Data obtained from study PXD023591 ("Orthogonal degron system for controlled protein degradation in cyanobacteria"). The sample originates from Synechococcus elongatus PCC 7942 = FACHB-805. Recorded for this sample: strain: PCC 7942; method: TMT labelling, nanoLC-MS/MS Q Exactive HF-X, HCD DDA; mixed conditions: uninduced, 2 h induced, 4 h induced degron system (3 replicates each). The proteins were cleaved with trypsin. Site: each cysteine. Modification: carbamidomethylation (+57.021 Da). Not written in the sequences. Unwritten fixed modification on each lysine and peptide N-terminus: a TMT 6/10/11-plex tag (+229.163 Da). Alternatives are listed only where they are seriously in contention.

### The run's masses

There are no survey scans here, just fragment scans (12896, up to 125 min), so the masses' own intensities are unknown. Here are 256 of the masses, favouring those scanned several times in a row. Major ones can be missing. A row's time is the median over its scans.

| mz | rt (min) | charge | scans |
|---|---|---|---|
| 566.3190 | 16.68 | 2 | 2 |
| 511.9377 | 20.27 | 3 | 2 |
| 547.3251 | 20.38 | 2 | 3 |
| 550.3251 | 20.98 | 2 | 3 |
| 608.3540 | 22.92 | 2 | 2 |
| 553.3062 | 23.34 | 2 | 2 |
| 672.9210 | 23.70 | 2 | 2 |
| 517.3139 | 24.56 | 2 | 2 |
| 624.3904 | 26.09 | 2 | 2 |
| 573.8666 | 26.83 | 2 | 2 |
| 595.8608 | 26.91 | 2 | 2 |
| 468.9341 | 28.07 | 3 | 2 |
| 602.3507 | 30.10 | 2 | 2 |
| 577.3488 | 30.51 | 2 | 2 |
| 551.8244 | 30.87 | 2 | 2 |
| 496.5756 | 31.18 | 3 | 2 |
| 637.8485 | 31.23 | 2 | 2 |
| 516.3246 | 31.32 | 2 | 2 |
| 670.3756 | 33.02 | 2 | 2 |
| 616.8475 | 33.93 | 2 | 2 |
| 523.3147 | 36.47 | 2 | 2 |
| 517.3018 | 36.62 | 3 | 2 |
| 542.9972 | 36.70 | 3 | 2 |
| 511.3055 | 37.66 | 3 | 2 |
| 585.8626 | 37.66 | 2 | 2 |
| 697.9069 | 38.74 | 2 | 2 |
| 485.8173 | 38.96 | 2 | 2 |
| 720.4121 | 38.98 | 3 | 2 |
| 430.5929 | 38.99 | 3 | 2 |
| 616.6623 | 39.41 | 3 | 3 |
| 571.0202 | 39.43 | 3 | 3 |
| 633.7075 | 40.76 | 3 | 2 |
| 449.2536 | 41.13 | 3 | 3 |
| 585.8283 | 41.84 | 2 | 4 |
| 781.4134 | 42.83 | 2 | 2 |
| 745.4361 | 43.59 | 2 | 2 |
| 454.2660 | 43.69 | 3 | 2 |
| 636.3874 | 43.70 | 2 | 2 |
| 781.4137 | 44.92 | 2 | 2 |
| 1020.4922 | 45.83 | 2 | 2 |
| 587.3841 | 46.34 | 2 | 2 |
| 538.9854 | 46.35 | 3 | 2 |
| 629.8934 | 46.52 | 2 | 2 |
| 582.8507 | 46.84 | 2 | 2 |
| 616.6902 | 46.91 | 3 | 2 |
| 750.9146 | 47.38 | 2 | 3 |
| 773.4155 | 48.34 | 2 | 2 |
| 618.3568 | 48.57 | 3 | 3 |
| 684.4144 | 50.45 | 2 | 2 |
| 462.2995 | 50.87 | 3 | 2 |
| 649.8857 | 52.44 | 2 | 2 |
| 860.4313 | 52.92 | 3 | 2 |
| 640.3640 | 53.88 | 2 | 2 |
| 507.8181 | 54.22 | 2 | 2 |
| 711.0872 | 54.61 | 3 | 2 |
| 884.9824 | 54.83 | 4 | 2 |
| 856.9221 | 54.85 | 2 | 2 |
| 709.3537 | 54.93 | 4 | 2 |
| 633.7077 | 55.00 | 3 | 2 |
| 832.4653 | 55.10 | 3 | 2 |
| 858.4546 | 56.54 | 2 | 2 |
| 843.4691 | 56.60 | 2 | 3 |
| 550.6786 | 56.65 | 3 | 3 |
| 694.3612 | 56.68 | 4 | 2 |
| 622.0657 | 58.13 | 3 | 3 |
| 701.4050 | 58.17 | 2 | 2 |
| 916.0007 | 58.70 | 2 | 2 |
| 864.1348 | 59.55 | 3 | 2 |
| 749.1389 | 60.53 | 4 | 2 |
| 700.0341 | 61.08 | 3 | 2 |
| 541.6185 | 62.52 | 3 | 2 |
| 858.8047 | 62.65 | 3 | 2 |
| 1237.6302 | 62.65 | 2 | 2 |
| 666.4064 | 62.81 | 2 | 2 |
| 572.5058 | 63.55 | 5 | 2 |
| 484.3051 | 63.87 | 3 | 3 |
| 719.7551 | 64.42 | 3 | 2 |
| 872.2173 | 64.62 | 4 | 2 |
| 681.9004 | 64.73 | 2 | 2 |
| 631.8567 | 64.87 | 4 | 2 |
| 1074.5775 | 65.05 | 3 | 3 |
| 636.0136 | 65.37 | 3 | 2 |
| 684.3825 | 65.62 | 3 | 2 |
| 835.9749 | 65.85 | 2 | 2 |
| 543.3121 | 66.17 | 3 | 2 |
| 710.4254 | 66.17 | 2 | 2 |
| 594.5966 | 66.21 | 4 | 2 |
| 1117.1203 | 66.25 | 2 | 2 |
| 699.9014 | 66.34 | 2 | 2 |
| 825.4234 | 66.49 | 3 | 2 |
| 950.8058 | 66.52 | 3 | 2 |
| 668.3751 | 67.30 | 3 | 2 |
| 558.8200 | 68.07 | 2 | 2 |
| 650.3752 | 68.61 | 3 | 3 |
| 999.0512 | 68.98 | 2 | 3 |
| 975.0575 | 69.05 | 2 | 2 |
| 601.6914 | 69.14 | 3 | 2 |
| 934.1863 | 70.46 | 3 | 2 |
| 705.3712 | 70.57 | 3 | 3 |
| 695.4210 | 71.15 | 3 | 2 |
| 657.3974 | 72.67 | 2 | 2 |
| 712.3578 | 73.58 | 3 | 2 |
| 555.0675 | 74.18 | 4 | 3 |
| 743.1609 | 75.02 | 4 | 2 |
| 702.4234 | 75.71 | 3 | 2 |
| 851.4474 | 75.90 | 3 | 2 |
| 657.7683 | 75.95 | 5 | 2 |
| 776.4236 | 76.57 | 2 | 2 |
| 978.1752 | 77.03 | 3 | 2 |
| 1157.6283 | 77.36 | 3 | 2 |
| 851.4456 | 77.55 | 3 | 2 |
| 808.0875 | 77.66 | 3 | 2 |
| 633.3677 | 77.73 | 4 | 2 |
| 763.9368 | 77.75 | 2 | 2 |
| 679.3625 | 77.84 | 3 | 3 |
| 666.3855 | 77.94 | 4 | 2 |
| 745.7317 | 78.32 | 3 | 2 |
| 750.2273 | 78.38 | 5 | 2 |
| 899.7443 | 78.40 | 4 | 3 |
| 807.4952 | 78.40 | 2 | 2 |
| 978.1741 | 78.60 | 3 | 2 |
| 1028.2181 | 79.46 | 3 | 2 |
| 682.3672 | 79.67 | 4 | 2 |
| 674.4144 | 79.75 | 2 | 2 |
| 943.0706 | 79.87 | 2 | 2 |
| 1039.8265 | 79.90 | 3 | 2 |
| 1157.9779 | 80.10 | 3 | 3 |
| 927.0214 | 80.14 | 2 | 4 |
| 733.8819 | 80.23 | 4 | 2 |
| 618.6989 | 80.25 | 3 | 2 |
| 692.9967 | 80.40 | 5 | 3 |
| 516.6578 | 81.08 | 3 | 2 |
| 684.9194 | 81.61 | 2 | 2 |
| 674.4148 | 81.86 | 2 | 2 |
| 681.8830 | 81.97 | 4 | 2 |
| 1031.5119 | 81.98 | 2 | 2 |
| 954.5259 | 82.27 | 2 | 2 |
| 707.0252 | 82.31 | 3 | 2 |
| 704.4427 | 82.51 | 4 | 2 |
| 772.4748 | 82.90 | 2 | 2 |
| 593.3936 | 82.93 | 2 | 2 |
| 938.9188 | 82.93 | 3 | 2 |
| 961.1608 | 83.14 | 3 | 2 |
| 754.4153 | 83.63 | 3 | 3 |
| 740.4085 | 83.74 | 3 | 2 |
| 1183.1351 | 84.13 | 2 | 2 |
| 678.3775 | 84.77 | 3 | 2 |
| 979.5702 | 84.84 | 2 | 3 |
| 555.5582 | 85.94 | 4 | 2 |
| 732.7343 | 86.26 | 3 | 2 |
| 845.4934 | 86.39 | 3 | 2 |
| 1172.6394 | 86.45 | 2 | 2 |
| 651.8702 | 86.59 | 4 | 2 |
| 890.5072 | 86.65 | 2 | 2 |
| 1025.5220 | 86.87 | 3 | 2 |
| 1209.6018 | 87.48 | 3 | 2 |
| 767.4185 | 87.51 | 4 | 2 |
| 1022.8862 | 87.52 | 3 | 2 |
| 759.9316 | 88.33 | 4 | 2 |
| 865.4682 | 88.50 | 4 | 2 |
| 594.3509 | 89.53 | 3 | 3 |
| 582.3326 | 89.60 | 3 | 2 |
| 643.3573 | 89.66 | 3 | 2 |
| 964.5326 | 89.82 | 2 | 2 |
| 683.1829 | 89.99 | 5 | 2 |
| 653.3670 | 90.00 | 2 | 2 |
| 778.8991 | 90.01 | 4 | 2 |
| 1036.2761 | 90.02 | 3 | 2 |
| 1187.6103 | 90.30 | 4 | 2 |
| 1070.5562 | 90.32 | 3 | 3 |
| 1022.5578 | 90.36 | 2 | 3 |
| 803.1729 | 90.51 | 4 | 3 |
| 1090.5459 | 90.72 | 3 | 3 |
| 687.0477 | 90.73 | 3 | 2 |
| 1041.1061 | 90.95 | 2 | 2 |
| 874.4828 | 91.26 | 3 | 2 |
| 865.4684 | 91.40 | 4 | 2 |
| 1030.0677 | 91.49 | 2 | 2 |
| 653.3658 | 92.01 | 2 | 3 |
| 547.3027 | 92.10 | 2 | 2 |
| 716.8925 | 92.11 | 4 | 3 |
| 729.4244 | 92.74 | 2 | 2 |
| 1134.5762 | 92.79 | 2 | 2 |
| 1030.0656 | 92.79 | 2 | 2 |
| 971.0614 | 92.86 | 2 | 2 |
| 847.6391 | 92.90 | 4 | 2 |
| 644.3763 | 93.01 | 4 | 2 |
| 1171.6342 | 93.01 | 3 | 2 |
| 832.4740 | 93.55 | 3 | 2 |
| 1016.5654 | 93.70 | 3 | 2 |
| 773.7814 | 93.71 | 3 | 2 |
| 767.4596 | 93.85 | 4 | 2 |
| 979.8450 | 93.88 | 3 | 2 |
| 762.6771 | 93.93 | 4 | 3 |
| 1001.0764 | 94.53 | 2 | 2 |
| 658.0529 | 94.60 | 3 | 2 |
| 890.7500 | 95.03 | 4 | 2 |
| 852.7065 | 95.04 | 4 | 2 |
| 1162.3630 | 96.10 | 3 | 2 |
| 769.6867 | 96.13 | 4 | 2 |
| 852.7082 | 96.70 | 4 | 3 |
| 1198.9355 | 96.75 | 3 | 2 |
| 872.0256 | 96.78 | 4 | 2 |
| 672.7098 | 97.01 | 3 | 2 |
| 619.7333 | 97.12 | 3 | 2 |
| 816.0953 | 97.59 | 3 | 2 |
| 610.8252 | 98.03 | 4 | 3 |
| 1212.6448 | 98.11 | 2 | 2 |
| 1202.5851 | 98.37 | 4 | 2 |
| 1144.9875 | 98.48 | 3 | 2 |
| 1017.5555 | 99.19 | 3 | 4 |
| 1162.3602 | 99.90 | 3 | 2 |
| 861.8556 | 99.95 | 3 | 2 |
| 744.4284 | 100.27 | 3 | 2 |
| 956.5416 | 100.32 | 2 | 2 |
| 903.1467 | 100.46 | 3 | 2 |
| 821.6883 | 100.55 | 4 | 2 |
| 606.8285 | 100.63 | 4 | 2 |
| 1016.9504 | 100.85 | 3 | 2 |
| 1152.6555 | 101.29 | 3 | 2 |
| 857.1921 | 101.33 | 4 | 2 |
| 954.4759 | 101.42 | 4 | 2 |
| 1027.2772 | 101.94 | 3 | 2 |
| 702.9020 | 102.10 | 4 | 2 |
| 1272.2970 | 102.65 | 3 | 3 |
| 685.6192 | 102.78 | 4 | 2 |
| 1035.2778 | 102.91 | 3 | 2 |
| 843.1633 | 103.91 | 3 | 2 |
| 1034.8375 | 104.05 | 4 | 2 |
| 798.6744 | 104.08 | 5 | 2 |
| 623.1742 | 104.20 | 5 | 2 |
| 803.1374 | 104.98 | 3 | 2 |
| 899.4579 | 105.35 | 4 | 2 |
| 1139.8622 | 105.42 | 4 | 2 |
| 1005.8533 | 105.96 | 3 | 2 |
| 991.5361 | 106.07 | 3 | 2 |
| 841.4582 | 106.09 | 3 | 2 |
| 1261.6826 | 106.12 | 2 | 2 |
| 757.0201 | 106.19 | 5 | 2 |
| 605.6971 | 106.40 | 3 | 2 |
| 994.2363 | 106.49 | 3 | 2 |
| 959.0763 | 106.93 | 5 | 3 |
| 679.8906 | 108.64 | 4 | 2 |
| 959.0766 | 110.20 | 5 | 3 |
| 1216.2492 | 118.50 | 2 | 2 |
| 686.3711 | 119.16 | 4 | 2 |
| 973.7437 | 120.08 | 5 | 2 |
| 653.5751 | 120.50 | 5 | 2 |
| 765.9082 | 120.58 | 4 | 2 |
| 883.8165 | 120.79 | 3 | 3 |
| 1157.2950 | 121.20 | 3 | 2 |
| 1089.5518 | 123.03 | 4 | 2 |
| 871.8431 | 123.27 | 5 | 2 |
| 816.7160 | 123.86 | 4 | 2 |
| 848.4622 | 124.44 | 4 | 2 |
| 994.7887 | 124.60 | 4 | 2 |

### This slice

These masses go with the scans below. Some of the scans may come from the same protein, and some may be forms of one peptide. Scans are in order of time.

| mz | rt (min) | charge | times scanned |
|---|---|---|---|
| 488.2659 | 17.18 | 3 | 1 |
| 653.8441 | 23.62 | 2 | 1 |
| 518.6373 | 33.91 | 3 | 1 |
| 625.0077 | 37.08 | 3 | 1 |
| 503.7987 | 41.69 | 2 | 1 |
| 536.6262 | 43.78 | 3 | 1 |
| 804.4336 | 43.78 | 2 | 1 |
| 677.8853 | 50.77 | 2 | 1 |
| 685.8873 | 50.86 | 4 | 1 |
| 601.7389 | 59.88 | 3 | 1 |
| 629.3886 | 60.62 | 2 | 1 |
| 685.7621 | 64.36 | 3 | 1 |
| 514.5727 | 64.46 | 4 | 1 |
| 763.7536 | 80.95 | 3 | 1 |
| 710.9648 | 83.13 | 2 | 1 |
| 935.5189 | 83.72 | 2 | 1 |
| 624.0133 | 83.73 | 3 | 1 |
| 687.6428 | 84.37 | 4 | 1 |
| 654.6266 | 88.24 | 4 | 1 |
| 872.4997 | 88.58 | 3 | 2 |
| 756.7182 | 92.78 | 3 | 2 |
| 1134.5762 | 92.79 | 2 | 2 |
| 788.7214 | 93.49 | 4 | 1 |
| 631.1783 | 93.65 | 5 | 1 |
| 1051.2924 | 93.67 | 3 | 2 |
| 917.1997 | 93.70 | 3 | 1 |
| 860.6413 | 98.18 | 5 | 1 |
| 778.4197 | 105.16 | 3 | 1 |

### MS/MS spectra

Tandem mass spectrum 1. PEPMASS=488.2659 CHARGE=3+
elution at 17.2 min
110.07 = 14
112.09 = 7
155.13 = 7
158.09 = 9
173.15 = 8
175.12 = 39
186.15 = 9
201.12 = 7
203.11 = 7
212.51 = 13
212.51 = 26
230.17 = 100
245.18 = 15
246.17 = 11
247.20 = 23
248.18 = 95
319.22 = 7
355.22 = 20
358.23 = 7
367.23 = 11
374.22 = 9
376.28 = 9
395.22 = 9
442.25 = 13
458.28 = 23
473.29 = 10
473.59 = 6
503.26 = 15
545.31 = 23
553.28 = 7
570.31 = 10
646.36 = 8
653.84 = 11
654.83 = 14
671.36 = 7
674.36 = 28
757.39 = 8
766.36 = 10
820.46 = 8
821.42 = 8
Matches: {"LDSETTQAGRR": 0.90}
Identified fragments: 112.09 (R-NH3 immonium) | 158.09 (y(1)-NH3) | 175.12 (y(1)) | 230.17 (tag ion) | 395.22 (y(7)++) | 442.25 (y(4)-NH3) | 458.28 (b(2)) | 503.26 (y(9)++) | 545.31 (b(3)) | 570.31 (y(5)-NH3) | 646.36 (a(4)) | 671.36 (y(6)-NH3) | 674.36 (b(4)) | 757.39 (b(5)-H2O)

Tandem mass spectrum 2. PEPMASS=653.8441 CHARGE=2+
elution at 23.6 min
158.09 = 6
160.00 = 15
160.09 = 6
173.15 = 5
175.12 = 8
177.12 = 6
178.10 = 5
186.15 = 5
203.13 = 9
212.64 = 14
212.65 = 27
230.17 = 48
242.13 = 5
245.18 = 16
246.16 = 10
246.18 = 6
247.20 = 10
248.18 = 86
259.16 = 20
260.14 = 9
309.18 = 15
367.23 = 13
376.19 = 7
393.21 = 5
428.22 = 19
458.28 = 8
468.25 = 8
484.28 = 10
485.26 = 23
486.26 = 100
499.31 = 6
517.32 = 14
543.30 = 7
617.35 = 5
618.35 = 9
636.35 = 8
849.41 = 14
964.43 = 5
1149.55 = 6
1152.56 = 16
Matches: {"LDSETTQAGR": 0.90}
Identified fragments: 158.09 (y(1)-NH3) | 175.12 (y(1)) | 230.17 (tag ion) | 458.28 (b(2)) | 517.32 (a(3)) | 849.41 (y(8)) | 964.43 (y(9))

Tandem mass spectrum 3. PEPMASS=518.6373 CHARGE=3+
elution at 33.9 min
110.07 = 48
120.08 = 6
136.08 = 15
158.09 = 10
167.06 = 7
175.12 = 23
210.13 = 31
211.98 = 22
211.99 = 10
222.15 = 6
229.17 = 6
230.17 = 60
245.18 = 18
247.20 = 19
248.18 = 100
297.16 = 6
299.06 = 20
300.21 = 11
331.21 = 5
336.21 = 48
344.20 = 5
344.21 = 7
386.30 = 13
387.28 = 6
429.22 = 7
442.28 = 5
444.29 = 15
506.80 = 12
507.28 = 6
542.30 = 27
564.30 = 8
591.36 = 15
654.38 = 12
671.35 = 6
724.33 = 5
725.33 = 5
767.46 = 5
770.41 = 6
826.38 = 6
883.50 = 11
Matches: {"GRLDLVEPAQAR": 0.99}
Identified fragments: 158.09 (y(1)-NH3) | 175.12 (y(1)) | 222.15 (b(2)++) | 230.17 (tag ion) | 297.16 (internal PAQ) | 336.21 (b(4)++) | 442.28 (b(6)++) | 506.80 (b(7)++) | 542.30 (y(5)) | 654.38 (b(4)-NH3) | 671.35 (y(6)) | 767.46 (b(5)-NH3) | 770.41 (y(7)) | 883.50 (y(8))
Looks chimeric with: NYGCTHFIVGR (3+, m/z 518.27): 331.21 (y(3)) | 444.29 (y(4)) | 507.28 (b(2)) | 564.30 (b(3)) | 591.36 (y(5)) | 724.33 (b(4))

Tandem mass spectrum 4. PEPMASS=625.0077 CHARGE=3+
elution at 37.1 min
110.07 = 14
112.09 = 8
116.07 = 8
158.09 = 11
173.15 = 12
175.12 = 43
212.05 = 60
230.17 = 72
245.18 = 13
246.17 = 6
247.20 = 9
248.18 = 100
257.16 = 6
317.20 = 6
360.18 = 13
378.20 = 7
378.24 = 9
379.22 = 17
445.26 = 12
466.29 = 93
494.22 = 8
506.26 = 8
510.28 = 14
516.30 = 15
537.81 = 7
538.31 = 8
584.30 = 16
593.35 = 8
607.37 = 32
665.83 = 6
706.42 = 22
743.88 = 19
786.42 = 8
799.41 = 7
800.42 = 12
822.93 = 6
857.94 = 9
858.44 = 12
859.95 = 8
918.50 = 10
Matches: {"SQAPADRPDYVGLVR": 0.99}
Identified fragments: 112.09 (R-NH3 immonium) | 158.09 (y(1)-NH3) | 175.12 (y(1)) | 230.17 (tag ion) | 257.16 (y(2)-NH3) | 317.20 (b(1)) | 445.26 (b(2)) | 516.30 (b(3)) | 537.81 (y(9)++) | 538.31 (y(9)++ 13C) | 584.30 (b(9)++) | 665.83 (b(10)++) | 706.42 (y(6)) | 743.88 (b(12)++) | 799.41 (b(6)) | 800.42 (b(13)++) | 918.50 (y(8))

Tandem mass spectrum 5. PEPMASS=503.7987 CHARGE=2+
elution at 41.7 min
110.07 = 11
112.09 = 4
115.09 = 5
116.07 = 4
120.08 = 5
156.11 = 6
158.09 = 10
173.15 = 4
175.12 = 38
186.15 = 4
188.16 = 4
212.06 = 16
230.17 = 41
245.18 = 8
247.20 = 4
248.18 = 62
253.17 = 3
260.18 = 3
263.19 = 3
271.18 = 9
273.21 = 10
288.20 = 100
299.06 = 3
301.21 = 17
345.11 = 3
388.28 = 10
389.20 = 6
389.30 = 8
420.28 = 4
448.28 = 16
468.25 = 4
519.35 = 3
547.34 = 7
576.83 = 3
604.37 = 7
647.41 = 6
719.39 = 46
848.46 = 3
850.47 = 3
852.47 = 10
Matches: {"AFVGDIR": 0.99}
Identified fragments: 112.09 (R-NH3 immonium) | 120.08 (F immonium) | 158.09 (y(1)-NH3) | 175.12 (y(1)) | 230.17 (tag ion) | 271.18 (y(2)-NH3) | 273.21 (a(1)) | 288.20 (y(2)) | 301.21 (b(1)) | 420.28 (a(2)) | 448.28 (b(2)) | 519.35 (a(3)) | 547.34 (b(3)) | 604.37 (b(4)) | 719.39 (b(5))

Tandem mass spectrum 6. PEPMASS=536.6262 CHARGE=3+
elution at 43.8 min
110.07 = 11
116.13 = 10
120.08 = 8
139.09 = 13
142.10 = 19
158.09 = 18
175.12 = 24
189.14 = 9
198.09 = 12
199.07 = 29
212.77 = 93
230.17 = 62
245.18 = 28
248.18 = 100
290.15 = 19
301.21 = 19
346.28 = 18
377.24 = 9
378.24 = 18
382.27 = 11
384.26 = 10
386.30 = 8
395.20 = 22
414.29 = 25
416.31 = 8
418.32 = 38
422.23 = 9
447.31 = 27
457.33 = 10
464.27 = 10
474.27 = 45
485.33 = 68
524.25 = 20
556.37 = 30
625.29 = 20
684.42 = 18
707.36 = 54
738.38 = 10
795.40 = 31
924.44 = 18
Matches: {"AIAAQEGLTEGYR": 0.99}
Identified fragments: 158.09 (y(1)-NH3) | 175.12 (y(1)) | 230.17 (tag ion) | 301.21 (b(1)) | 386.30 (a(2)) | 395.20 (y(3)) | 414.29 (b(2)) | 457.33 (a(3)) | 485.33 (b(3)) | 524.25 (y(4)) | 556.37 (b(4)) | 625.29 (y(5)) | 684.42 (b(5)) | 738.38 (y(6)) | 795.40 (y(7)) | 924.44 (y(8))

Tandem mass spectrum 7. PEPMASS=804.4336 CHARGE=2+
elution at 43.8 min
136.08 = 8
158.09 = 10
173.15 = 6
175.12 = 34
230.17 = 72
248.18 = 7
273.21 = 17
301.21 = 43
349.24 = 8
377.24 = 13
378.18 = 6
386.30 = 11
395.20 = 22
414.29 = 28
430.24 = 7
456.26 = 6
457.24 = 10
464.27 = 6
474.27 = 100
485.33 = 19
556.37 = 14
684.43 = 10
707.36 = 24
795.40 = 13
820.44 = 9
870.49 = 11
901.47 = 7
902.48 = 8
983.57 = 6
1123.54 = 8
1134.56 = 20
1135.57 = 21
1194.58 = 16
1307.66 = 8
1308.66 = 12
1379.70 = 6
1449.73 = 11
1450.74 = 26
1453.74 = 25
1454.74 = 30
Same neutral mass as scan 6, at another charge and at about the same time. The peaks in common include scan 6's b(1), b(2), b(3), b(4), b(5), y(1), y(3) and y(7).
Matches: {"AIAAQEGLTEGYR": 0.99}
Identified fragments: 136.08 (Y immonium) | 158.09 (y(1)-NH3) | 175.12 (y(1)) | 230.17 (tag ion) | 273.21 (a(1)) | 301.21 (b(1)) | 378.18 (y(3)-NH3) | 386.30 (a(2)) | 395.20 (y(3)) | 414.29 (b(2)) | 485.33 (b(3)) | 556.37 (b(4)) | 684.43 (b(5)) | 795.40 (y(7)) | 870.49 (b(7)) | 983.57 (b(8)) | 1123.54 (y(10)) | 1194.58 (y(11)) | 1307.66 (y(12)) | 1308.66 (y(12) 13C)

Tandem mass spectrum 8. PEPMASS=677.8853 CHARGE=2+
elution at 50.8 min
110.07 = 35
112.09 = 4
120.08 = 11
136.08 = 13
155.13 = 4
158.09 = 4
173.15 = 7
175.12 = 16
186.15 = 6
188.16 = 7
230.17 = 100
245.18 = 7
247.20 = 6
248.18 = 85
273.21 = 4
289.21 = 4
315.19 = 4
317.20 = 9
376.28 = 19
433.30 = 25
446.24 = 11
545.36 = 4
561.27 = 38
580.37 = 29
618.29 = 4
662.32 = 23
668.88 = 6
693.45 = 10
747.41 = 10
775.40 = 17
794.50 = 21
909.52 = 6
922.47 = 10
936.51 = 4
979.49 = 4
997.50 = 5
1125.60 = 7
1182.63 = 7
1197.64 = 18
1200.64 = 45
Matches: {"SEDTIFGK": 0.99}
Identified fragments: 120.08 (F immonium) | 230.17 (tag ion) | 289.21 (a(1)) | 317.20 (b(1)) | 376.28 (y(1)) | 433.30 (y(2)) | 446.24 (b(2)) | 561.27 (b(3)) | 580.37 (y(3)) | 662.32 (b(4)) | 668.88 (parent-H2O++) | 693.45 (y(4)) | 747.41 (a(5)) | 775.40 (b(5)) | 794.50 (y(5)) | 909.52 (y(6)) | 922.47 (b(6)) | 979.49 (b(7))

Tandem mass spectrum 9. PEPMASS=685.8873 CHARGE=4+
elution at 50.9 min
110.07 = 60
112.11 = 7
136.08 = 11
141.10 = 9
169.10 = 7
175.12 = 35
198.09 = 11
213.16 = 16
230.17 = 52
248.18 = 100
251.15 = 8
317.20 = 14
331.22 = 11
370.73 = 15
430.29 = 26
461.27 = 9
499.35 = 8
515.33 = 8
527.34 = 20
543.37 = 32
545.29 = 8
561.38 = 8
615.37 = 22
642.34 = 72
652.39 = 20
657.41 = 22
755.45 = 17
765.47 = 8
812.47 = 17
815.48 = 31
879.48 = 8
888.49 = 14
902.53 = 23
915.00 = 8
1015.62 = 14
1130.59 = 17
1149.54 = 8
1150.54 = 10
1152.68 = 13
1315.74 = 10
Matches: {"TVINTGPAGGQTVYHLHIHLLGGR": 0.99}
Identified fragments: 110.07 (H immonium) | 136.08 (Y immonium) | 141.10 (internal PA-CO) | 169.10 (internal PA) | 175.12 (y(1)) | 213.16 (internal VI) | 230.17 (tag ion) | 251.15 (internal HL) | 331.22 (b(1)) | 430.29 (b(2)) | 515.33 (y(5)) | 543.37 (b(3)) | 652.39 (y(6)) | 657.41 (b(4)) | 765.47 (y(7)) | 815.48 (b(6)) | 879.48 (y(16)++) | 902.53 (y(8)) | 915.00 (y(17)++) | 1015.62 (y(9)) | 1152.68 (y(10)) | 1315.74 (y(11))

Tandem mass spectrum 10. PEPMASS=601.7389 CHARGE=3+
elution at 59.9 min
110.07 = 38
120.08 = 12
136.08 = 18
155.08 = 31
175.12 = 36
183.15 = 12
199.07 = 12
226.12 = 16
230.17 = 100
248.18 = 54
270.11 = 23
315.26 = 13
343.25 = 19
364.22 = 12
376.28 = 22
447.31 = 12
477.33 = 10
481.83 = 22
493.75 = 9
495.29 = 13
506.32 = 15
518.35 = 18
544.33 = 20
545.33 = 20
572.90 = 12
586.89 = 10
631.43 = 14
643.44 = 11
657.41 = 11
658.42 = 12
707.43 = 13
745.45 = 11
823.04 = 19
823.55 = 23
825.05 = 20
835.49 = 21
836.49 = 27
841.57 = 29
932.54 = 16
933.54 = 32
Matches: {"LYVKPILAAK": 0.99}
Identified fragments: 136.08 (Y immonium) | 230.17 (tag ion) | 315.26 (a(1)) | 343.25 (b(1)) | 376.28 (y(1)) | 447.31 (y(2)) | 481.83 (b(4)++) | 506.32 (b(2)) | 518.35 (y(3)) | 586.89 (b(6)++) | 631.43 (y(4)) | 643.44 (b(7)++) | 841.57 (y(6))

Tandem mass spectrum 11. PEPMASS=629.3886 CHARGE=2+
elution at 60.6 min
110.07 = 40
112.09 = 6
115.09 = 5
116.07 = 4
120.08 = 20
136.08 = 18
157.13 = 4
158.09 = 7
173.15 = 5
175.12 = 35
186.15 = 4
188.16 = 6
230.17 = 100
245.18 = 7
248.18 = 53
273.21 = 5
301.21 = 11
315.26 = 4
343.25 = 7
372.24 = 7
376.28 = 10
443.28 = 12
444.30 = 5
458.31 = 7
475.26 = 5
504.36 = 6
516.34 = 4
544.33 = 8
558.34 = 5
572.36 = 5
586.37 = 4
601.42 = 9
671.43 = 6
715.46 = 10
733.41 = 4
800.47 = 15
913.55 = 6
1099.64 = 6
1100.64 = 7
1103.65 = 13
Matches: {"AASIVEIVAR": 0.99}
Identified fragments: 112.09 (R-NH3 immonium) | 158.09 (y(1)-NH3) | 175.12 (y(1)) | 230.17 (tag ion) | 273.21 (a(1)) | 301.21 (b(1)) | 372.24 (b(2)) | 458.31 (y(4)) | 572.36 (b(4)) | 671.43 (b(5)) | 800.47 (b(6)) | 913.55 (b(7))

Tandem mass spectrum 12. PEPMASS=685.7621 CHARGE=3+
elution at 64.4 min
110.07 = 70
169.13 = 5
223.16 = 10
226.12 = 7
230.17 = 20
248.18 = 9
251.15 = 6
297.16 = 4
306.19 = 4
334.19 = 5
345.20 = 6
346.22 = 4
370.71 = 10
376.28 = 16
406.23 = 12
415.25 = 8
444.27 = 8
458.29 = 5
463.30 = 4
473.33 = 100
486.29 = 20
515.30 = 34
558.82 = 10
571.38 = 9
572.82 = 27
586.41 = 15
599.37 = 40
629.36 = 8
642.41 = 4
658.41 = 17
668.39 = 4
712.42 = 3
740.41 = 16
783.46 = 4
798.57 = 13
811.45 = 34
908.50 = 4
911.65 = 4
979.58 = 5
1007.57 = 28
Matches: {"DVAPQAPVHILVIPK": 0.99}
Identified fragments: 110.07 (H immonium) | 223.16 (internal HI-CO) | 226.12 (internal PQ) | 230.17 (tag ion) | 251.15 (internal HI) | 297.16 (internal APQ) | 334.19 (internal PVH) | 345.20 (b(1)) | 376.28 (y(1)) | 444.27 (b(2)) | 463.30 (internal VHIL) | 473.33 (y(2)) | 515.30 (b(3)) | 572.82 (b(9)++) | 586.41 (y(3)) | 629.36 (b(10)++) | 712.42 (a(5)) | 740.41 (b(5)) | 783.46 (a(6)) | 798.57 (y(5)) | 811.45 (b(6)) | 908.50 (b(7)) | 911.65 (y(6)) | 979.58 (a(8)) | 1007.57 (b(8))

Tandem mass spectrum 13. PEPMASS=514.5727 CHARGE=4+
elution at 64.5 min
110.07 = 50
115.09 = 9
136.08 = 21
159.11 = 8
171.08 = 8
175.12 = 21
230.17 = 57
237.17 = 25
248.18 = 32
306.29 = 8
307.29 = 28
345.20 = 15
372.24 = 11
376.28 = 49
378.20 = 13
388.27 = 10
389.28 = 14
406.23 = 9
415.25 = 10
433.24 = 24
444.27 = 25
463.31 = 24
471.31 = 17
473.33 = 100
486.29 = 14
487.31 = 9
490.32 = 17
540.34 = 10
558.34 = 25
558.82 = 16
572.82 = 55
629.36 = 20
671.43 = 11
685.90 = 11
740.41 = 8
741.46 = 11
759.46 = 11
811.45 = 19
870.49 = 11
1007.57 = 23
Same neutral mass as scan 12, at another charge and at about the same time. Recurring here: that scan's b(2), b(5), b(6), b(8), b(9)++, b(10)++, y(1) and y(2).
Matches: {"DVAPQAPVHILVIPK": 0.99}
Identified fragments: 110.07 (H immonium) | 230.17 (tag ion) | 237.17 (y(2)++) | 345.20 (b(1)) | 376.28 (y(1)) | 444.27 (b(2)) | 473.33 (y(2)) | 487.31 (a(3)) | 572.82 (b(9)++) | 629.36 (b(10)++) | 685.90 (b(11)++) | 740.41 (b(5)) | 811.45 (b(6)) | 1007.57 (b(8))

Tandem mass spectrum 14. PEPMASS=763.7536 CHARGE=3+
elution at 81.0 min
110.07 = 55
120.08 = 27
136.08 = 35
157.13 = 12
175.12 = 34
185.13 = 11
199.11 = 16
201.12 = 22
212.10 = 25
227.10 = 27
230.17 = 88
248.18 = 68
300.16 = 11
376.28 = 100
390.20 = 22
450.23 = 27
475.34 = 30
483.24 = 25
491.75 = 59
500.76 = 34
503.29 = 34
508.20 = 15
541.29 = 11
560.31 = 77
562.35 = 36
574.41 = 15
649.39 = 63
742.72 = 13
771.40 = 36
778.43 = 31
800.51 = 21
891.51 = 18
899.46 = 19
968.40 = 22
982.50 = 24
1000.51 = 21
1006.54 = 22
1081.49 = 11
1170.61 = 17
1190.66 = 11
Matches: {"CLGPNQTVAIDLESWK": 0.99}
Identified fragments: 157.13 (internal AI-CO) | 185.13 (internal AI) | 201.12 (internal TV) | 212.10 (internal PN) | 230.17 (tag ion) | 300.16 (internal AID) | 376.28 (y(1)) | 390.20 (b(1)) | 503.29 (b(2)) | 560.31 (b(3)) | 562.35 (y(2)) | 649.39 (y(3)) | 771.40 (b(5)) | 778.43 (y(4)) | 891.51 (y(5)) | 899.46 (b(6)) | 982.50 (b(7)-H2O) | 1000.51 (b(7)) | 1006.54 (y(6)) | 1170.61 (b(9)) | 1190.66 (y(8))

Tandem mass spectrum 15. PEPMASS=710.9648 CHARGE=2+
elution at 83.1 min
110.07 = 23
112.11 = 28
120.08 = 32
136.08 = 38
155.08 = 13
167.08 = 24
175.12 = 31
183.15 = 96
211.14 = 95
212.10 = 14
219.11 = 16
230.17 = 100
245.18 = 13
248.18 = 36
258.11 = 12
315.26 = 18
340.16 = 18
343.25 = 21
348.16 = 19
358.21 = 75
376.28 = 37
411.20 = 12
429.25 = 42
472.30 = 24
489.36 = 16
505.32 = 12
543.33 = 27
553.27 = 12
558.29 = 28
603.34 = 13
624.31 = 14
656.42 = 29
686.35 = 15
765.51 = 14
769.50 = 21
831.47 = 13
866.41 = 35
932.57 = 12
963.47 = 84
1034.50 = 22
Matches: {"IEAILYLK": 0.99}
Identified fragments: 136.08 (Y immonium) | 230.17 (tag ion) | 315.26 (a(1)) | 343.25 (b(1)) | 376.28 (y(1)) | 472.30 (b(2)) | 489.36 (y(2)) | 543.33 (b(3)) | 656.42 (b(4)) | 765.51 (y(4)) | 769.50 (b(5)) | 932.57 (b(6))

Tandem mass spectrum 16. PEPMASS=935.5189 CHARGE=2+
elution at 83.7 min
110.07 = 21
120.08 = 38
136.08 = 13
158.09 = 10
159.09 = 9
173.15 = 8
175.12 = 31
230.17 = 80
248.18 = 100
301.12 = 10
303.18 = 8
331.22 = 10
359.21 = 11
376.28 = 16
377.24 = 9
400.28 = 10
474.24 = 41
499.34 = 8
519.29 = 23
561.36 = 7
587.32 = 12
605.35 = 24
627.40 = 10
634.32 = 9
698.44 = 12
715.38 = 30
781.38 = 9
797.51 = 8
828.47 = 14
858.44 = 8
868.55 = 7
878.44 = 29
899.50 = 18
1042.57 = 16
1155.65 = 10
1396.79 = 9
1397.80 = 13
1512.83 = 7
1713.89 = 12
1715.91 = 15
Matches: {"EDLQIAIAALGNEAGR": 0.99}
Identified fragments: 158.09 (y(1)-NH3) | 175.12 (y(1)) | 230.17 (tag ion) | 303.18 (y(3)) | 331.22 (a(1)) | 359.21 (b(1)) | 474.24 (b(2)) | 587.32 (b(3)) | 715.38 (b(4)) | 828.47 (b(5)) | 858.44 (y(9)) | 899.50 (b(6)) | 1042.57 (y(11)) | 1155.65 (y(12)) | 1396.79 (y(14)) | 1397.80 (y(14) 13C)

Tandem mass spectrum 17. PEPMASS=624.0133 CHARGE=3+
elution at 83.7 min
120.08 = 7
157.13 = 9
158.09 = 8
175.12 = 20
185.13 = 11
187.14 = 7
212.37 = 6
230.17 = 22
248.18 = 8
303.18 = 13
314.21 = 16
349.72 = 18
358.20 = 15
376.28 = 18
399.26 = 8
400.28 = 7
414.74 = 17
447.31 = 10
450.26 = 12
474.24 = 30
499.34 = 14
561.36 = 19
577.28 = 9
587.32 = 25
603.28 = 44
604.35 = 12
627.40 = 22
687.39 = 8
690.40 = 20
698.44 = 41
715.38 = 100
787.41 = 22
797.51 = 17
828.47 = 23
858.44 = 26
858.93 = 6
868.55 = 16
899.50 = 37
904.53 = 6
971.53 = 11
Same neutral mass as scan 16, at another charge and at about the same time. Shared peaks include scan 16's b(2), b(3), b(4), b(5), b(6), y(1), y(3) and y(9).
Matches: {"EDLQIAIAALGNEAGR": 0.99}
Identified fragments: 157.13 (internal IA-CO) | 158.09 (y(1)-NH3) | 175.12 (y(1)) | 185.13 (internal IA) | 230.17 (tag ion) | 303.18 (y(3)) | 474.24 (b(2)) | 587.32 (b(3)) | 603.28 (y(6)) | 687.39 (a(4)) | 715.38 (b(4)) | 787.41 (y(8)) | 828.47 (b(5)) | 858.44 (y(9)) | 899.50 (b(6)) | 971.53 (y(10))
Looks chimeric with: GLVQAVAVTIENAK (3+, m/z 624.38): 376.28 (y(1)) | 400.28 (b(2)) | 447.31 (y(2)) | 499.34 (b(3)) | 561.36 (y(3)) | 627.40 (b(4)) | 690.40 (y(4)) | 698.44 (b(5)) | 797.51 (b(6)) | 868.55 (b(7)) | 904.53 (y(6))

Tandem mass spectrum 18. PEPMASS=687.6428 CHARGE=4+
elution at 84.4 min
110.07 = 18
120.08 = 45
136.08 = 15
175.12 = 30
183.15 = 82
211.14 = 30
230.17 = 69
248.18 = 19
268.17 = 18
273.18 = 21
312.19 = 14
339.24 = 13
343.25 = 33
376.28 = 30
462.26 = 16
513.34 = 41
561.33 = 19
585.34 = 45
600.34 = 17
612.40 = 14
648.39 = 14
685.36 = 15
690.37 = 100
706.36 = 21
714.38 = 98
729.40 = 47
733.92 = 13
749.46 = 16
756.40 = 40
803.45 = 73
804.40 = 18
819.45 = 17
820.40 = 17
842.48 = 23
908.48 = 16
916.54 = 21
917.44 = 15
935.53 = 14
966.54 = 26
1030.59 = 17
Matches: {"LPCNPIFPIGVVYLADHVHK": 0.90}
Identified fragments: 110.07 (H immonium) | 120.08 (F immonium) | 136.08 (Y immonium) | 230.17 (tag ion) | 268.17 (internal PIG) | 343.25 (b(1)) | 376.28 (y(1)) | 513.34 (y(2)) | 600.34 (b(3)) | 612.40 (y(3)) | 714.38 (b(4)) | 733.92 (y(11)++) | 749.46 (y(4)) | 935.53 (y(6)) | 1030.59 (y(7)-H2O)
Looks chimeric with: MTVELINPIAIEQGM(+15.99)R (3+, m/z 687.38): 175.12 (y(1)) | 462.26 (b(2)) | 561.33 (b(3)) | 690.37 (b(4)) | 803.45 (b(5)) | 820.40 (y(7)) | 916.54 (b(6))

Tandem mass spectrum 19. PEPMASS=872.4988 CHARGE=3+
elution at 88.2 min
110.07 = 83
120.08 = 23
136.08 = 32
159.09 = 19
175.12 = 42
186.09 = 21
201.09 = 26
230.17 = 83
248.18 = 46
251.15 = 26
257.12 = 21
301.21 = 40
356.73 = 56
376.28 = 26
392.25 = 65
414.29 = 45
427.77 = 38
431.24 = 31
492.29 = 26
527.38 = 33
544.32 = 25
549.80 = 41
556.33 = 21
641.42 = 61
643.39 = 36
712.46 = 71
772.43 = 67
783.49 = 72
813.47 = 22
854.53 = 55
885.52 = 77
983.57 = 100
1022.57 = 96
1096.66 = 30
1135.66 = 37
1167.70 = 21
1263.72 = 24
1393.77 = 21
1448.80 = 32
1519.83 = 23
Matches: {"AILNAAAELAGQQIHLEVLGQAR": 0.99}
Identified fragments: 110.07 (H immonium) | 175.12 (y(1)) | 186.09 (internal NA) | 201.09 (internal AE) | 230.17 (tag ion) | 251.15 (internal IH) | 257.12 (internal QQ) | 301.21 (b(1)) | 414.29 (b(2)) | 431.24 (y(4)) | 492.29 (internal QIHL) | 527.38 (b(3)) | 544.32 (y(5)) | 641.42 (b(4)) | 643.39 (y(6)) | 712.46 (b(5)) | 772.43 (y(7)) | 783.49 (b(6)) | 854.53 (b(7)) | 885.52 (y(8)) | 983.57 (b(8)) | 1022.57 (y(9)) | 1096.66 (b(9)) | 1135.66 (y(10)) | 1167.70 (b(10)) | 1263.72 (y(11)) | 1448.80 (y(13)) | 1519.83 (y(14))

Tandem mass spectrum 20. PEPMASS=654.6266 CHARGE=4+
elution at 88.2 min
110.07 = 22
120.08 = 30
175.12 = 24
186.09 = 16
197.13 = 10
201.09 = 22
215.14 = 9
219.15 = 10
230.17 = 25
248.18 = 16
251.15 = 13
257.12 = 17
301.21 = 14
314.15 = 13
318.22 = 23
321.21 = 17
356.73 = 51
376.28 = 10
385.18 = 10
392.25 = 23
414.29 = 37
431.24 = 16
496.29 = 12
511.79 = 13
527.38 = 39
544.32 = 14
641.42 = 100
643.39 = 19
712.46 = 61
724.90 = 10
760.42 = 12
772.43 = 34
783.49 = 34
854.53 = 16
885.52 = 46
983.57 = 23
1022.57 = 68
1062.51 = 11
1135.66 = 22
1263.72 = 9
Same neutral mass as scan 19, in a different charge state and at about the same time. The peaks in common include scan 19's y(4), y(5), y(6), y(7), y(8), y(9), y(10) and y(11).
Matches: {"AILNAAAELAGQQIHLEVLGQAR": 0.99}
Identified fragments: 110.07 (H immonium) | 175.12 (y(1)) | 186.09 (internal NA) | 201.09 (internal AE) | 230.17 (tag ion) | 251.15 (internal IH) | 257.12 (internal QQ) | 301.21 (b(1)) | 314.15 (internal GQQ) | 385.18 (internal AGQQ) | 414.29 (b(2)) | 431.24 (y(4)) | 511.79 (y(9)++) | 527.38 (b(3)) | 544.32 (y(5)) | 641.42 (b(4)) | 643.39 (y(6)) | 712.46 (b(5)) | 724.90 (y(13)++) | 760.42 (y(14)++) | 772.43 (y(7)) | 783.49 (b(6)) | 854.53 (b(7)) | 885.52 (y(8)) | 983.57 (b(8)) | 1022.57 (y(9)) | 1135.66 (y(10)) | 1263.72 (y(11))

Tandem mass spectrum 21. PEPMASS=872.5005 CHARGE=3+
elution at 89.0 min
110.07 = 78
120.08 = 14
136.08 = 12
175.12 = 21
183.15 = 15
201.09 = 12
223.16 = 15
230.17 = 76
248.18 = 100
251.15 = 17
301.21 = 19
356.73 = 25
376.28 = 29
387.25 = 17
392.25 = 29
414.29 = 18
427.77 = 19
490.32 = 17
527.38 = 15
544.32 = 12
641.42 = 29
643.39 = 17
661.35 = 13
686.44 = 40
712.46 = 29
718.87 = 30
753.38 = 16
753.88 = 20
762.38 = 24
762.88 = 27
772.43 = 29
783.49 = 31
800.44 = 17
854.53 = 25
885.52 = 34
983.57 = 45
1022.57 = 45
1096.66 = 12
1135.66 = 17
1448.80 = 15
The same neutral mass as scan 20, at another charge. Shared peaks include scan 20's b(8), y(1), y(5), y(6), y(7), y(8), y(9) and y(10).
Matches: {"AILNAAAELAGQQIHLEVLGQAR": 0.99}
Identified fragments: 110.07 (H immonium) | 175.12 (y(1)) | 201.09 (internal AE) | 223.16 (internal IH-CO) | 230.17 (tag ion) | 251.15 (internal IH) | 301.21 (b(1)) | 414.29 (b(2)) | 527.38 (b(3)) | 544.32 (y(5)) | 641.42 (b(4)) | 643.39 (y(6)) | 712.46 (b(5)) | 772.43 (y(7)) | 783.49 (b(6)) | 854.53 (b(7)) | 885.52 (y(8)) | 983.57 (b(8)) | 1022.57 (y(9)) | 1096.66 (b(9)) | 1135.66 (y(10)) | 1448.80 (y(13))

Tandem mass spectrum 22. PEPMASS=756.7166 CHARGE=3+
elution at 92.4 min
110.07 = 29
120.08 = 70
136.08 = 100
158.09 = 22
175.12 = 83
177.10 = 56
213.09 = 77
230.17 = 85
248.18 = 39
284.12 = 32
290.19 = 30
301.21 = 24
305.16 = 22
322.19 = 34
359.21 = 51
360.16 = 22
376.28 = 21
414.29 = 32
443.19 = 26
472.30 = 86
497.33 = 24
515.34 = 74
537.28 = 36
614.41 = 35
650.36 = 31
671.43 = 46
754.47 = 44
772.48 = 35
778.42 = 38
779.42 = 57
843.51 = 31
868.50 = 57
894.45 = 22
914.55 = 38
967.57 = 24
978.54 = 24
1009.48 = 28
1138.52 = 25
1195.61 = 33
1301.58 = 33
Matches: {"EIPADIVYEDDLCLAFR": 0.99}
Identified fragments: 120.08 (F immonium) | 136.08 (Y immonium) | 158.09 (y(1)-NH3) | 175.12 (y(1)) | 230.17 (tag ion) | 284.12 (internal PAD) | 305.16 (y(2)-NH3) | 322.19 (y(2)) | 359.21 (b(1)) | 472.30 (b(2)) | 779.42 (y(6)) | 868.50 (b(6)) | 894.45 (y(7)) | 967.57 (b(7)) | 1009.48 (y(8)) | 1138.52 (y(9)) | 1301.58 (y(10))
Looks chimeric with: ALTVGTAAPDFTALDDAGQSIQLSQFR (4+, m/z 756.40): 414.29 (b(2)) | 515.34 (b(3)) | 537.28 (y(4)) | 614.41 (b(4)) | 650.36 (y(5)) | 671.43 (b(5)) | 772.48 (b(6)) | 778.42 (y(6)) | 843.51 (b(7)) | 914.55 (b(8)) | 978.54 (y(8))

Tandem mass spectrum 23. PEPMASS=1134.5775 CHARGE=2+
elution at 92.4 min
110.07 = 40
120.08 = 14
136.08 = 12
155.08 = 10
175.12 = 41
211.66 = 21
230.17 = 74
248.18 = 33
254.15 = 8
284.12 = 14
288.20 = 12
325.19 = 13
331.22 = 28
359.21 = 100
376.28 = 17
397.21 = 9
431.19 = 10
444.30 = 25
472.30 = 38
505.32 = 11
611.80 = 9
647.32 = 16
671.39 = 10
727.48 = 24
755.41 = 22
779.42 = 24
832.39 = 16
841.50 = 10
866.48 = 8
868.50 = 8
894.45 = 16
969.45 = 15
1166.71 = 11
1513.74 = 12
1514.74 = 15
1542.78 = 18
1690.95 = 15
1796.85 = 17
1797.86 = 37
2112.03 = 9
Same neutral mass as scan 22, at another charge and at about the same time. The peaks in common include that scan's b(1), b(2), b(6), y(1), y(6) and y(7).
Matches: {"EIPADIVYEDDLCLAFR": 0.90}
Identified fragments: 120.08 (F immonium) | 136.08 (Y immonium) | 175.12 (y(1)) | 230.17 (tag ion) | 284.12 (internal PAD) | 331.22 (a(1)) | 359.21 (b(1)) | 397.21 (internal IPAD) | 444.30 (a(2)) | 472.30 (b(2)) | 755.41 (b(5)) | 779.42 (y(6)) | 868.50 (b(6)) | 894.45 (y(7)) | 1513.74 (y(12)) | 1514.74 (y(12) 13C) | 1796.85 (y(15))

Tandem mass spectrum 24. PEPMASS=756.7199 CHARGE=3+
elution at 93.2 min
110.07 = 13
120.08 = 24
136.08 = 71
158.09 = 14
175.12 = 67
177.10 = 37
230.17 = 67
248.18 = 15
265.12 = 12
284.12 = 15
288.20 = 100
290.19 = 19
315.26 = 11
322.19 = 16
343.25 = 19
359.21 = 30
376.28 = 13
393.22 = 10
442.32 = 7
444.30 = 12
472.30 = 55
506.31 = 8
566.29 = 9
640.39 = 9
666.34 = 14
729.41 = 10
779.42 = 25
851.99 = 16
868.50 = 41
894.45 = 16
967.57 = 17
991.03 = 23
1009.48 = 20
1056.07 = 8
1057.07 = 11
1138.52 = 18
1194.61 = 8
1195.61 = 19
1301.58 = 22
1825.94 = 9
The same neutral mass as scan 23, in a different charge state. Shared peaks include scan 23's b(1), b(2), b(6), y(1), y(6) and y(7).
Matches: {"EIPADIVYEDDLCLAFR": 0.99}
Identified fragments: 120.08 (F immonium) | 136.08 (Y immonium) | 158.09 (y(1)-NH3) | 175.12 (y(1)) | 230.17 (tag ion) | 284.12 (internal PAD) | 322.19 (y(2)) | 359.21 (b(1)) | 393.22 (y(3)) | 444.30 (a(2)) | 472.30 (b(2)) | 506.31 (y(4)) | 640.39 (b(4)) | 666.34 (y(5)) | 779.42 (y(6)) | 868.50 (b(6)) | 894.45 (y(7)) | 967.57 (b(7)) | 1009.48 (y(8)) | 1138.52 (y(9)) | 1301.58 (y(10))

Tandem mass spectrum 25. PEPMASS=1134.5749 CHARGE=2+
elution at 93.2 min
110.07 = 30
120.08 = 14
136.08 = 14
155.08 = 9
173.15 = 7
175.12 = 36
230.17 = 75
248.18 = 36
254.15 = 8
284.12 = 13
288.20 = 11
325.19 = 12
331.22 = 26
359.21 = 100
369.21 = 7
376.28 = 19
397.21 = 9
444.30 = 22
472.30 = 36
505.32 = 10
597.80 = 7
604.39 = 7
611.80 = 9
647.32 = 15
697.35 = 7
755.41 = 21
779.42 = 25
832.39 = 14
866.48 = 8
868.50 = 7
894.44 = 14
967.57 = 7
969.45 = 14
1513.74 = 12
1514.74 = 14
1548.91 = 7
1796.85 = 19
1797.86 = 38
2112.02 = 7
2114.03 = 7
Same neutral mass as scan 24, at another charge and at about the same time. Shared peaks include scan 24's b(1), b(2), b(6), b(7), y(1), y(6) and y(7).
Matches: {"EIPADIVYEDDLCLAFR": 0.99}
Identified fragments: 120.08 (F immonium) | 136.08 (Y immonium) | 175.12 (y(1)) | 230.17 (tag ion) | 284.12 (internal PAD) | 331.22 (a(1)) | 359.21 (b(1)) | 397.21 (internal IPAD) | 444.30 (a(2)) | 472.30 (b(2)) | 755.41 (b(5)) | 779.42 (y(6)) | 868.50 (b(6)) | 894.44 (y(7)) | 967.57 (b(7)) | 1513.74 (y(12)) | 1514.74 (y(12) 13C) | 1796.85 (y(15)) | 1797.86 (y(15) 13C)

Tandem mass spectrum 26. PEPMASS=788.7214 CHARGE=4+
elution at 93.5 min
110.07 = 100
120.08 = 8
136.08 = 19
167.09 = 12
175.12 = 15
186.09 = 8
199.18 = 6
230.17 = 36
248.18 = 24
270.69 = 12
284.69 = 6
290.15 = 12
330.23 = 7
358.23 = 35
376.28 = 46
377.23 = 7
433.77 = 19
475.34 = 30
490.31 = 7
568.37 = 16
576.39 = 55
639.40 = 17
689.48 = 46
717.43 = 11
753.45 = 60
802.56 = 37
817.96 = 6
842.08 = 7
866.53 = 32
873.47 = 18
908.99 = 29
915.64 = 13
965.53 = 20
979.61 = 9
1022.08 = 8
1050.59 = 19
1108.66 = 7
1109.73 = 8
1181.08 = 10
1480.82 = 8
Matches: {"QPIANLLEATAEHQALLGHLLLTVK": 0.99}
Identified fragments: 110.07 (H immonium) | 186.09 (internal AN) | 230.17 (tag ion) | 330.23 (a(1)) | 358.23 (b(1)) | 376.28 (y(1)) | 475.34 (y(2)) | 568.37 (b(3)) | 576.39 (y(3)) | 639.40 (b(4)) | 689.48 (y(4)) | 753.45 (b(5)) | 802.56 (y(5)) | 866.53 (b(6)) | 873.47 (b(14)++) | 908.99 (b(15)++) | 915.64 (y(6)) | 965.53 (b(16)++) | 979.61 (b(7)) | 1022.08 (b(17)++) | 1050.59 (b(18)++) | 1108.66 (b(8)) | 1109.73 (y(8)) | 1480.82 (b(12))

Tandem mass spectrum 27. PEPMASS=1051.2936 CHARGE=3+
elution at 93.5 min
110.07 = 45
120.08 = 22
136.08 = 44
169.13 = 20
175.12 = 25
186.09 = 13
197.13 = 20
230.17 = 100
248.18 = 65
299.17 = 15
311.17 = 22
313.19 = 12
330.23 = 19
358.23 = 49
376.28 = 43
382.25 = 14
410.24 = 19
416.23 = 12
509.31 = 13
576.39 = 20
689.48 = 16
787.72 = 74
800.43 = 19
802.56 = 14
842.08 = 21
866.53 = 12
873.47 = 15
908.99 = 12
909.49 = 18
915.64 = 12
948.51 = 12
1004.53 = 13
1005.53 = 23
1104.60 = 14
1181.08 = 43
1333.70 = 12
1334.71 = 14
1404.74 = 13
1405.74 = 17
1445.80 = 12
The same neutral mass as scan 26, in a different charge state and at about the same time. Shared peaks include that scan's b(6), b(14)++, b(15)++, y(1), y(3), y(4), y(5) and y(6).
Matches: {"QPIANLLEATAEHQALLGHLLLTVK": 0.90}
Identified fragments: 110.07 (H immonium) | 230.17 (tag ion) | 299.17 (internal IAN) | 313.19 (internal QAL) | 330.23 (a(1)) | 358.23 (b(1)) | 376.28 (y(1)) | 509.31 (internal PIANL) | 576.39 (y(3)) | 689.48 (y(4)) | 800.43 (b(13)-H2O++) | 802.56 (y(5)) | 866.53 (b(6)) | 873.47 (b(14)++) | 908.99 (b(15)++) | 909.49 (b(15)++ 13C) | 915.64 (y(6))

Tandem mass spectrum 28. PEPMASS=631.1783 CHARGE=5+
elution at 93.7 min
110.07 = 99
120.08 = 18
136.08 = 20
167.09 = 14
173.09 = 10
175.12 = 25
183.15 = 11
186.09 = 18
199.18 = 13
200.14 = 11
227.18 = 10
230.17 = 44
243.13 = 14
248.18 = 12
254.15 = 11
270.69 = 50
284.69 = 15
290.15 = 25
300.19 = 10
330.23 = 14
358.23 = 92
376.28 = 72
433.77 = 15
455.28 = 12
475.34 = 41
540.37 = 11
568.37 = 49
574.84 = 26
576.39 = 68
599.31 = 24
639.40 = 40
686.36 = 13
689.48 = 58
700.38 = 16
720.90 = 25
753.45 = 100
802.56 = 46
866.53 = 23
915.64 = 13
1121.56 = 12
The same neutral mass as scan 26, in a different charge state and at about the same time. Shared peaks include that scan's b(5), b(6), y(1), y(2), y(3), y(4), y(5) and y(6).
Matches: {"QPIANLLEATAEHQALLGHLLLTVK": 0.99}
Identified fragments: 110.07 (H immonium) | 173.09 (internal AT) | 186.09 (internal AN) | 199.18 (internal LL-CO) | 227.18 (internal LL) | 230.17 (tag ion) | 243.13 (internal LE) | 330.23 (a(1)) | 358.23 (b(1)) | 376.28 (y(1)) | 455.28 (b(2)) | 475.34 (y(2)) | 540.37 (a(3)) | 568.37 (b(3)) | 576.39 (y(3)) | 639.40 (b(4)) | 689.48 (y(4)) | 753.45 (b(5)) | 802.56 (y(5)) | 866.53 (b(6)) | 915.64 (y(6))

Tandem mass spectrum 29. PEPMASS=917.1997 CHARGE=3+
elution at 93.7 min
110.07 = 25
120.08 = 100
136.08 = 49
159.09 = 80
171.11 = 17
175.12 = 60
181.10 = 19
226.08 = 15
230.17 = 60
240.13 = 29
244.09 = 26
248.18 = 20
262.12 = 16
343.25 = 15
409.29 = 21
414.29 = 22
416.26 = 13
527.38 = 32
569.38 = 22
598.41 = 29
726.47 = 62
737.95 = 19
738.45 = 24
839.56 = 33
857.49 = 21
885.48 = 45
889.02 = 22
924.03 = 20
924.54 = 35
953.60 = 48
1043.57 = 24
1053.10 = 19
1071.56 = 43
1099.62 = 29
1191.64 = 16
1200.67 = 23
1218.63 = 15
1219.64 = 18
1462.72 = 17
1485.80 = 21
Matches: {"LAIAQLNPTIGDLTGNTQAIVAVAR": 0.99}
Identified fragments: 175.12 (y(1)) | 230.17 (tag ion) | 343.25 (b(1)) | 414.29 (b(2)) | 416.26 (y(4)) | 527.38 (b(3)) | 598.41 (b(4)) | 726.47 (b(5)) | 839.56 (b(6)) | 953.60 (b(7)) | 1099.62 (y(11)) | 1200.67 (y(12)) | 1485.80 (y(15))

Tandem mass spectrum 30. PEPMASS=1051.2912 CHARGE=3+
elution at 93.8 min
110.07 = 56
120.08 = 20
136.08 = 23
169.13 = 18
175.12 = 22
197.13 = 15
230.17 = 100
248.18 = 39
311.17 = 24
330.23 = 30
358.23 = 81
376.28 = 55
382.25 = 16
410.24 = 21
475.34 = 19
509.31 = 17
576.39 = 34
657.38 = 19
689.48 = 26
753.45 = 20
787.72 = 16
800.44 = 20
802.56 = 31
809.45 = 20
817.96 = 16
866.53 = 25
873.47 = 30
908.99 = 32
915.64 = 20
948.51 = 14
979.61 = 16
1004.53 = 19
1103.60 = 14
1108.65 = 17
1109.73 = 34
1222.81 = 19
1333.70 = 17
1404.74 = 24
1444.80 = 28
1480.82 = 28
The same neutral mass as scan 28, in a different charge state and at about the same time. Shared peaks include scan 28's b(5), b(6), y(1), y(2), y(3), y(4), y(5) and y(6).
Matches: {"QPIANLLEATAEHQALLGHLLLTVK": 0.99}
Identified fragments: 110.07 (H immonium) | 230.17 (tag ion) | 330.23 (a(1)) | 358.23 (b(1)) | 376.28 (y(1)) | 475.34 (y(2)) | 509.31 (internal PIANL) | 576.39 (y(3)) | 689.48 (y(4)) | 753.45 (b(5)) | 800.44 (b(13)-H2O++) | 802.56 (y(5)) | 809.45 (b(13)++) | 866.53 (b(6)) | 873.47 (b(14)++) | 908.99 (b(15)++) | 915.64 (y(6)) | 979.61 (b(7)) | 1108.65 (b(8)) | 1109.73 (y(8)) | 1222.81 (y(9)) | 1480.82 (b(12))

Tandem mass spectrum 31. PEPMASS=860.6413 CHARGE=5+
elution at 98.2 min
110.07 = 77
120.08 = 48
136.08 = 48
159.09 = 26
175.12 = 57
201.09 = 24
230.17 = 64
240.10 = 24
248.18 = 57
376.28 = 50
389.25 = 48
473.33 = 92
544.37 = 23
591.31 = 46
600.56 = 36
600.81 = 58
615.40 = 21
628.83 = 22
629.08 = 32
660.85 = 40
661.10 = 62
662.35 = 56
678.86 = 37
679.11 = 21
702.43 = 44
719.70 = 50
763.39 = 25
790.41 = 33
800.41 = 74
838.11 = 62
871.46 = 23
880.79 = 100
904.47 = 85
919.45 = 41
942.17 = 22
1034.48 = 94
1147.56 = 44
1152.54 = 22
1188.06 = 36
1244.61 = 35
Matches: {"FLEDRLEEYLRDNPHLELQALAEQLDEQASDTLR": 0.90}
Identified fragments: 110.07 (H immonium) | 120.08 (F immonium) | 136.08 (Y immonium) | 175.12 (y(1)) | 201.09 (internal AE) | 230.17 (tag ion) | 389.25 (y(3)) | 591.31 (y(5)) | 662.35 (y(6)) | 719.70 (b(15)+++) | 790.41 (y(7)) | 800.41 (b(17)+++) | 838.11 (b(18)+++) | 880.79 (b(19)+++) | 904.47 (b(20)+++) | 919.45 (y(8)) | 942.17 (b(21)+++) | 1034.48 (y(9)) | 1147.56 (y(10))

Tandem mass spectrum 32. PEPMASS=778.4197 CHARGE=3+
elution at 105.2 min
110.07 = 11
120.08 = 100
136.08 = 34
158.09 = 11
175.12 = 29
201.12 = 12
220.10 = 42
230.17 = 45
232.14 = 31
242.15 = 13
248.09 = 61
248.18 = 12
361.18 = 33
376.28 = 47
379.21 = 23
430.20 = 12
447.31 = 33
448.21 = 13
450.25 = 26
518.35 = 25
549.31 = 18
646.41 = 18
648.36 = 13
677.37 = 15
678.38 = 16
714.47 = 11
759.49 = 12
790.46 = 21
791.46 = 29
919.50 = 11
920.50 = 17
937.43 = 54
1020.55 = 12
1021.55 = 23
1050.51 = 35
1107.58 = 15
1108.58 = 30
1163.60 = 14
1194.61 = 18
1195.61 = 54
Matches: {"VGFDCEILFTYLQAAK": 0.90}
Identified fragments: 120.08 (F immonium) | 136.08 (Y immonium) | 230.17 (tag ion) | 376.28 (y(1)) | 447.31 (y(2)) | 518.35 (y(3)) | 646.41 (y(4)) | 648.36 (b(4)) | 759.49 (y(5)) | 937.43 (b(6)) | 1050.51 (b(7)) | 1163.60 (b(8))

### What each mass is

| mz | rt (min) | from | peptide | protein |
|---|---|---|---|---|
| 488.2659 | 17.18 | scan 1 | LDSETTQAGRR | Uncharacterized protein (Q31MB6) |
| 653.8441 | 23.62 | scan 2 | LDSETTQAGR | Uncharacterized protein (Q31MB6) |
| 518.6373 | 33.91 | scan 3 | GRLDLVEPAQAR | TIGR04376 family protein (Q31MI8) |
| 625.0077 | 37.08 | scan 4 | SQAPADRPDYVGLVR | Uncharacterized protein (Q31MB6) |
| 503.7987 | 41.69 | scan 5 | AFVGDIR | purM |
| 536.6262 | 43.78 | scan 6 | AIAAQEGLTEGYR | Synpcc7942_1390 |
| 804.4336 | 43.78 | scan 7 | AIAAQEGLTEGYR | Synpcc7942_1390 |
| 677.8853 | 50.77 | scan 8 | SEDTIFGK | Synpcc7942_1390 |
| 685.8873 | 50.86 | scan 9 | TVINTGPAGGQTVYHLHIHLLGGR | Synpcc7942_1390 |
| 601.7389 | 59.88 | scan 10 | LYVKPILAAK | purM |
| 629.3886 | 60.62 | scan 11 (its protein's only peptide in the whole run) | AASIVEIVAR | Prohead serine protease domain-containing protein (Q31QA3) (rests on one peptide) |
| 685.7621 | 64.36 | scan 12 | DVAPQAPVHILVIPK | Synpcc7942_1390 |
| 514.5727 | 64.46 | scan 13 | DVAPQAPVHILVIPK | Synpcc7942_1390 |
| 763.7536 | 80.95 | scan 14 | CLGPNQTVAIDLESWK | purM |
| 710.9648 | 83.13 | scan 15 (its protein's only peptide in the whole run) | IEAILYLK | Condensin subunit ScpB (Q8GMQ3) (rests on one peptide) |
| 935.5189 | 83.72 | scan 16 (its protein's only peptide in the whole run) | EDLQIAIAALGNEAGR | Xylose repressor (Q31LC8) (rests on one peptide) |
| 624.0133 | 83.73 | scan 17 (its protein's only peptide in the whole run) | EDLQIAIAALGNEAGR | Xylose repressor (Q31LC8) (rests on one peptide) |
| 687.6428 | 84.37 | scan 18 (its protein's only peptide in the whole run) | LPCNPIFPIGVVYLADHVHK | Elongator protein 3 (Q31Q38) (rests on one peptide) |
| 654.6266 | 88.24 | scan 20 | AILNAAAELAGQQIHLEVLGQAR | Uncharacterized protein (Q31MB6) |
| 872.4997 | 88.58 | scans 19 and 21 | AILNAAAELAGQQIHLEVLGQAR | Uncharacterized protein (Q31MB6) |
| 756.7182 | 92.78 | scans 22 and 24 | EIPADIVYEDDLCLAFR | Synpcc7942_1390 |
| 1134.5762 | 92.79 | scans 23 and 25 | EIPADIVYEDDLCLAFR | Synpcc7942_1390 |
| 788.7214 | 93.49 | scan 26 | QPIANLLEATAEHQALLGHLLLTVK | Synpcc7942_1390 |
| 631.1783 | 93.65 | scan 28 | QPIANLLEATAEHQALLGHLLLTVK | Synpcc7942_1390 |
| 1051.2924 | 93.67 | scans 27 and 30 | QPIANLLEATAEHQALLGHLLLTVK | Synpcc7942_1390 |
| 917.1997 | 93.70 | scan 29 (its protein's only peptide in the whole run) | LAIAQLNPTIGDLTGNTQAIVAVAR | nadE (rests on one peptide) |
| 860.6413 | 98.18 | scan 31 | FLEDRLEEYLRDNPHLELQALAEQLDEQASDTLR | TIGR04376 family protein (Q31MI8) |
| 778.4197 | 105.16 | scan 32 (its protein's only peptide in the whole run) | VGFDCEILFTYLQAAK | Methyltransferase type 11 domain-containing protein (Q31S85) (rests on one peptide) |

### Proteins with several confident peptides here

- Scans 1, 2, 4, 19, 20 and 21: 4 peptides of Uncharacterized protein (Synpcc7942_1773, Q31MB6). These scans cover residues 2-16, 31-41 and 69-91 of its 105 residues.
- Scans 3 and 31: 2 peptides of TIGR04376 family protein (Synpcc7942_1701, Q31MI8). These scans cover residues 10-43 and 80-91 of its 178 residues.
- Scans 5, 10 and 14: 3 peptides of Phosphoribosylformylglycinamidine cyclo-ligase (purM, Q31PY7). These scans cover residues 15-21, 224-233 and 257-272 of its 341 residues.
- Scans 6, 7, 8, 9, 12, 13, 22, 23, 24, 25, 26, 27, 28 and 30: 6 peptides of Uncharacterized HIT-like protein Synpcc7942_1390 (Synpcc7942_1390, P32084). These scans cover residues 2-9 and 14-107 of its 114 residues.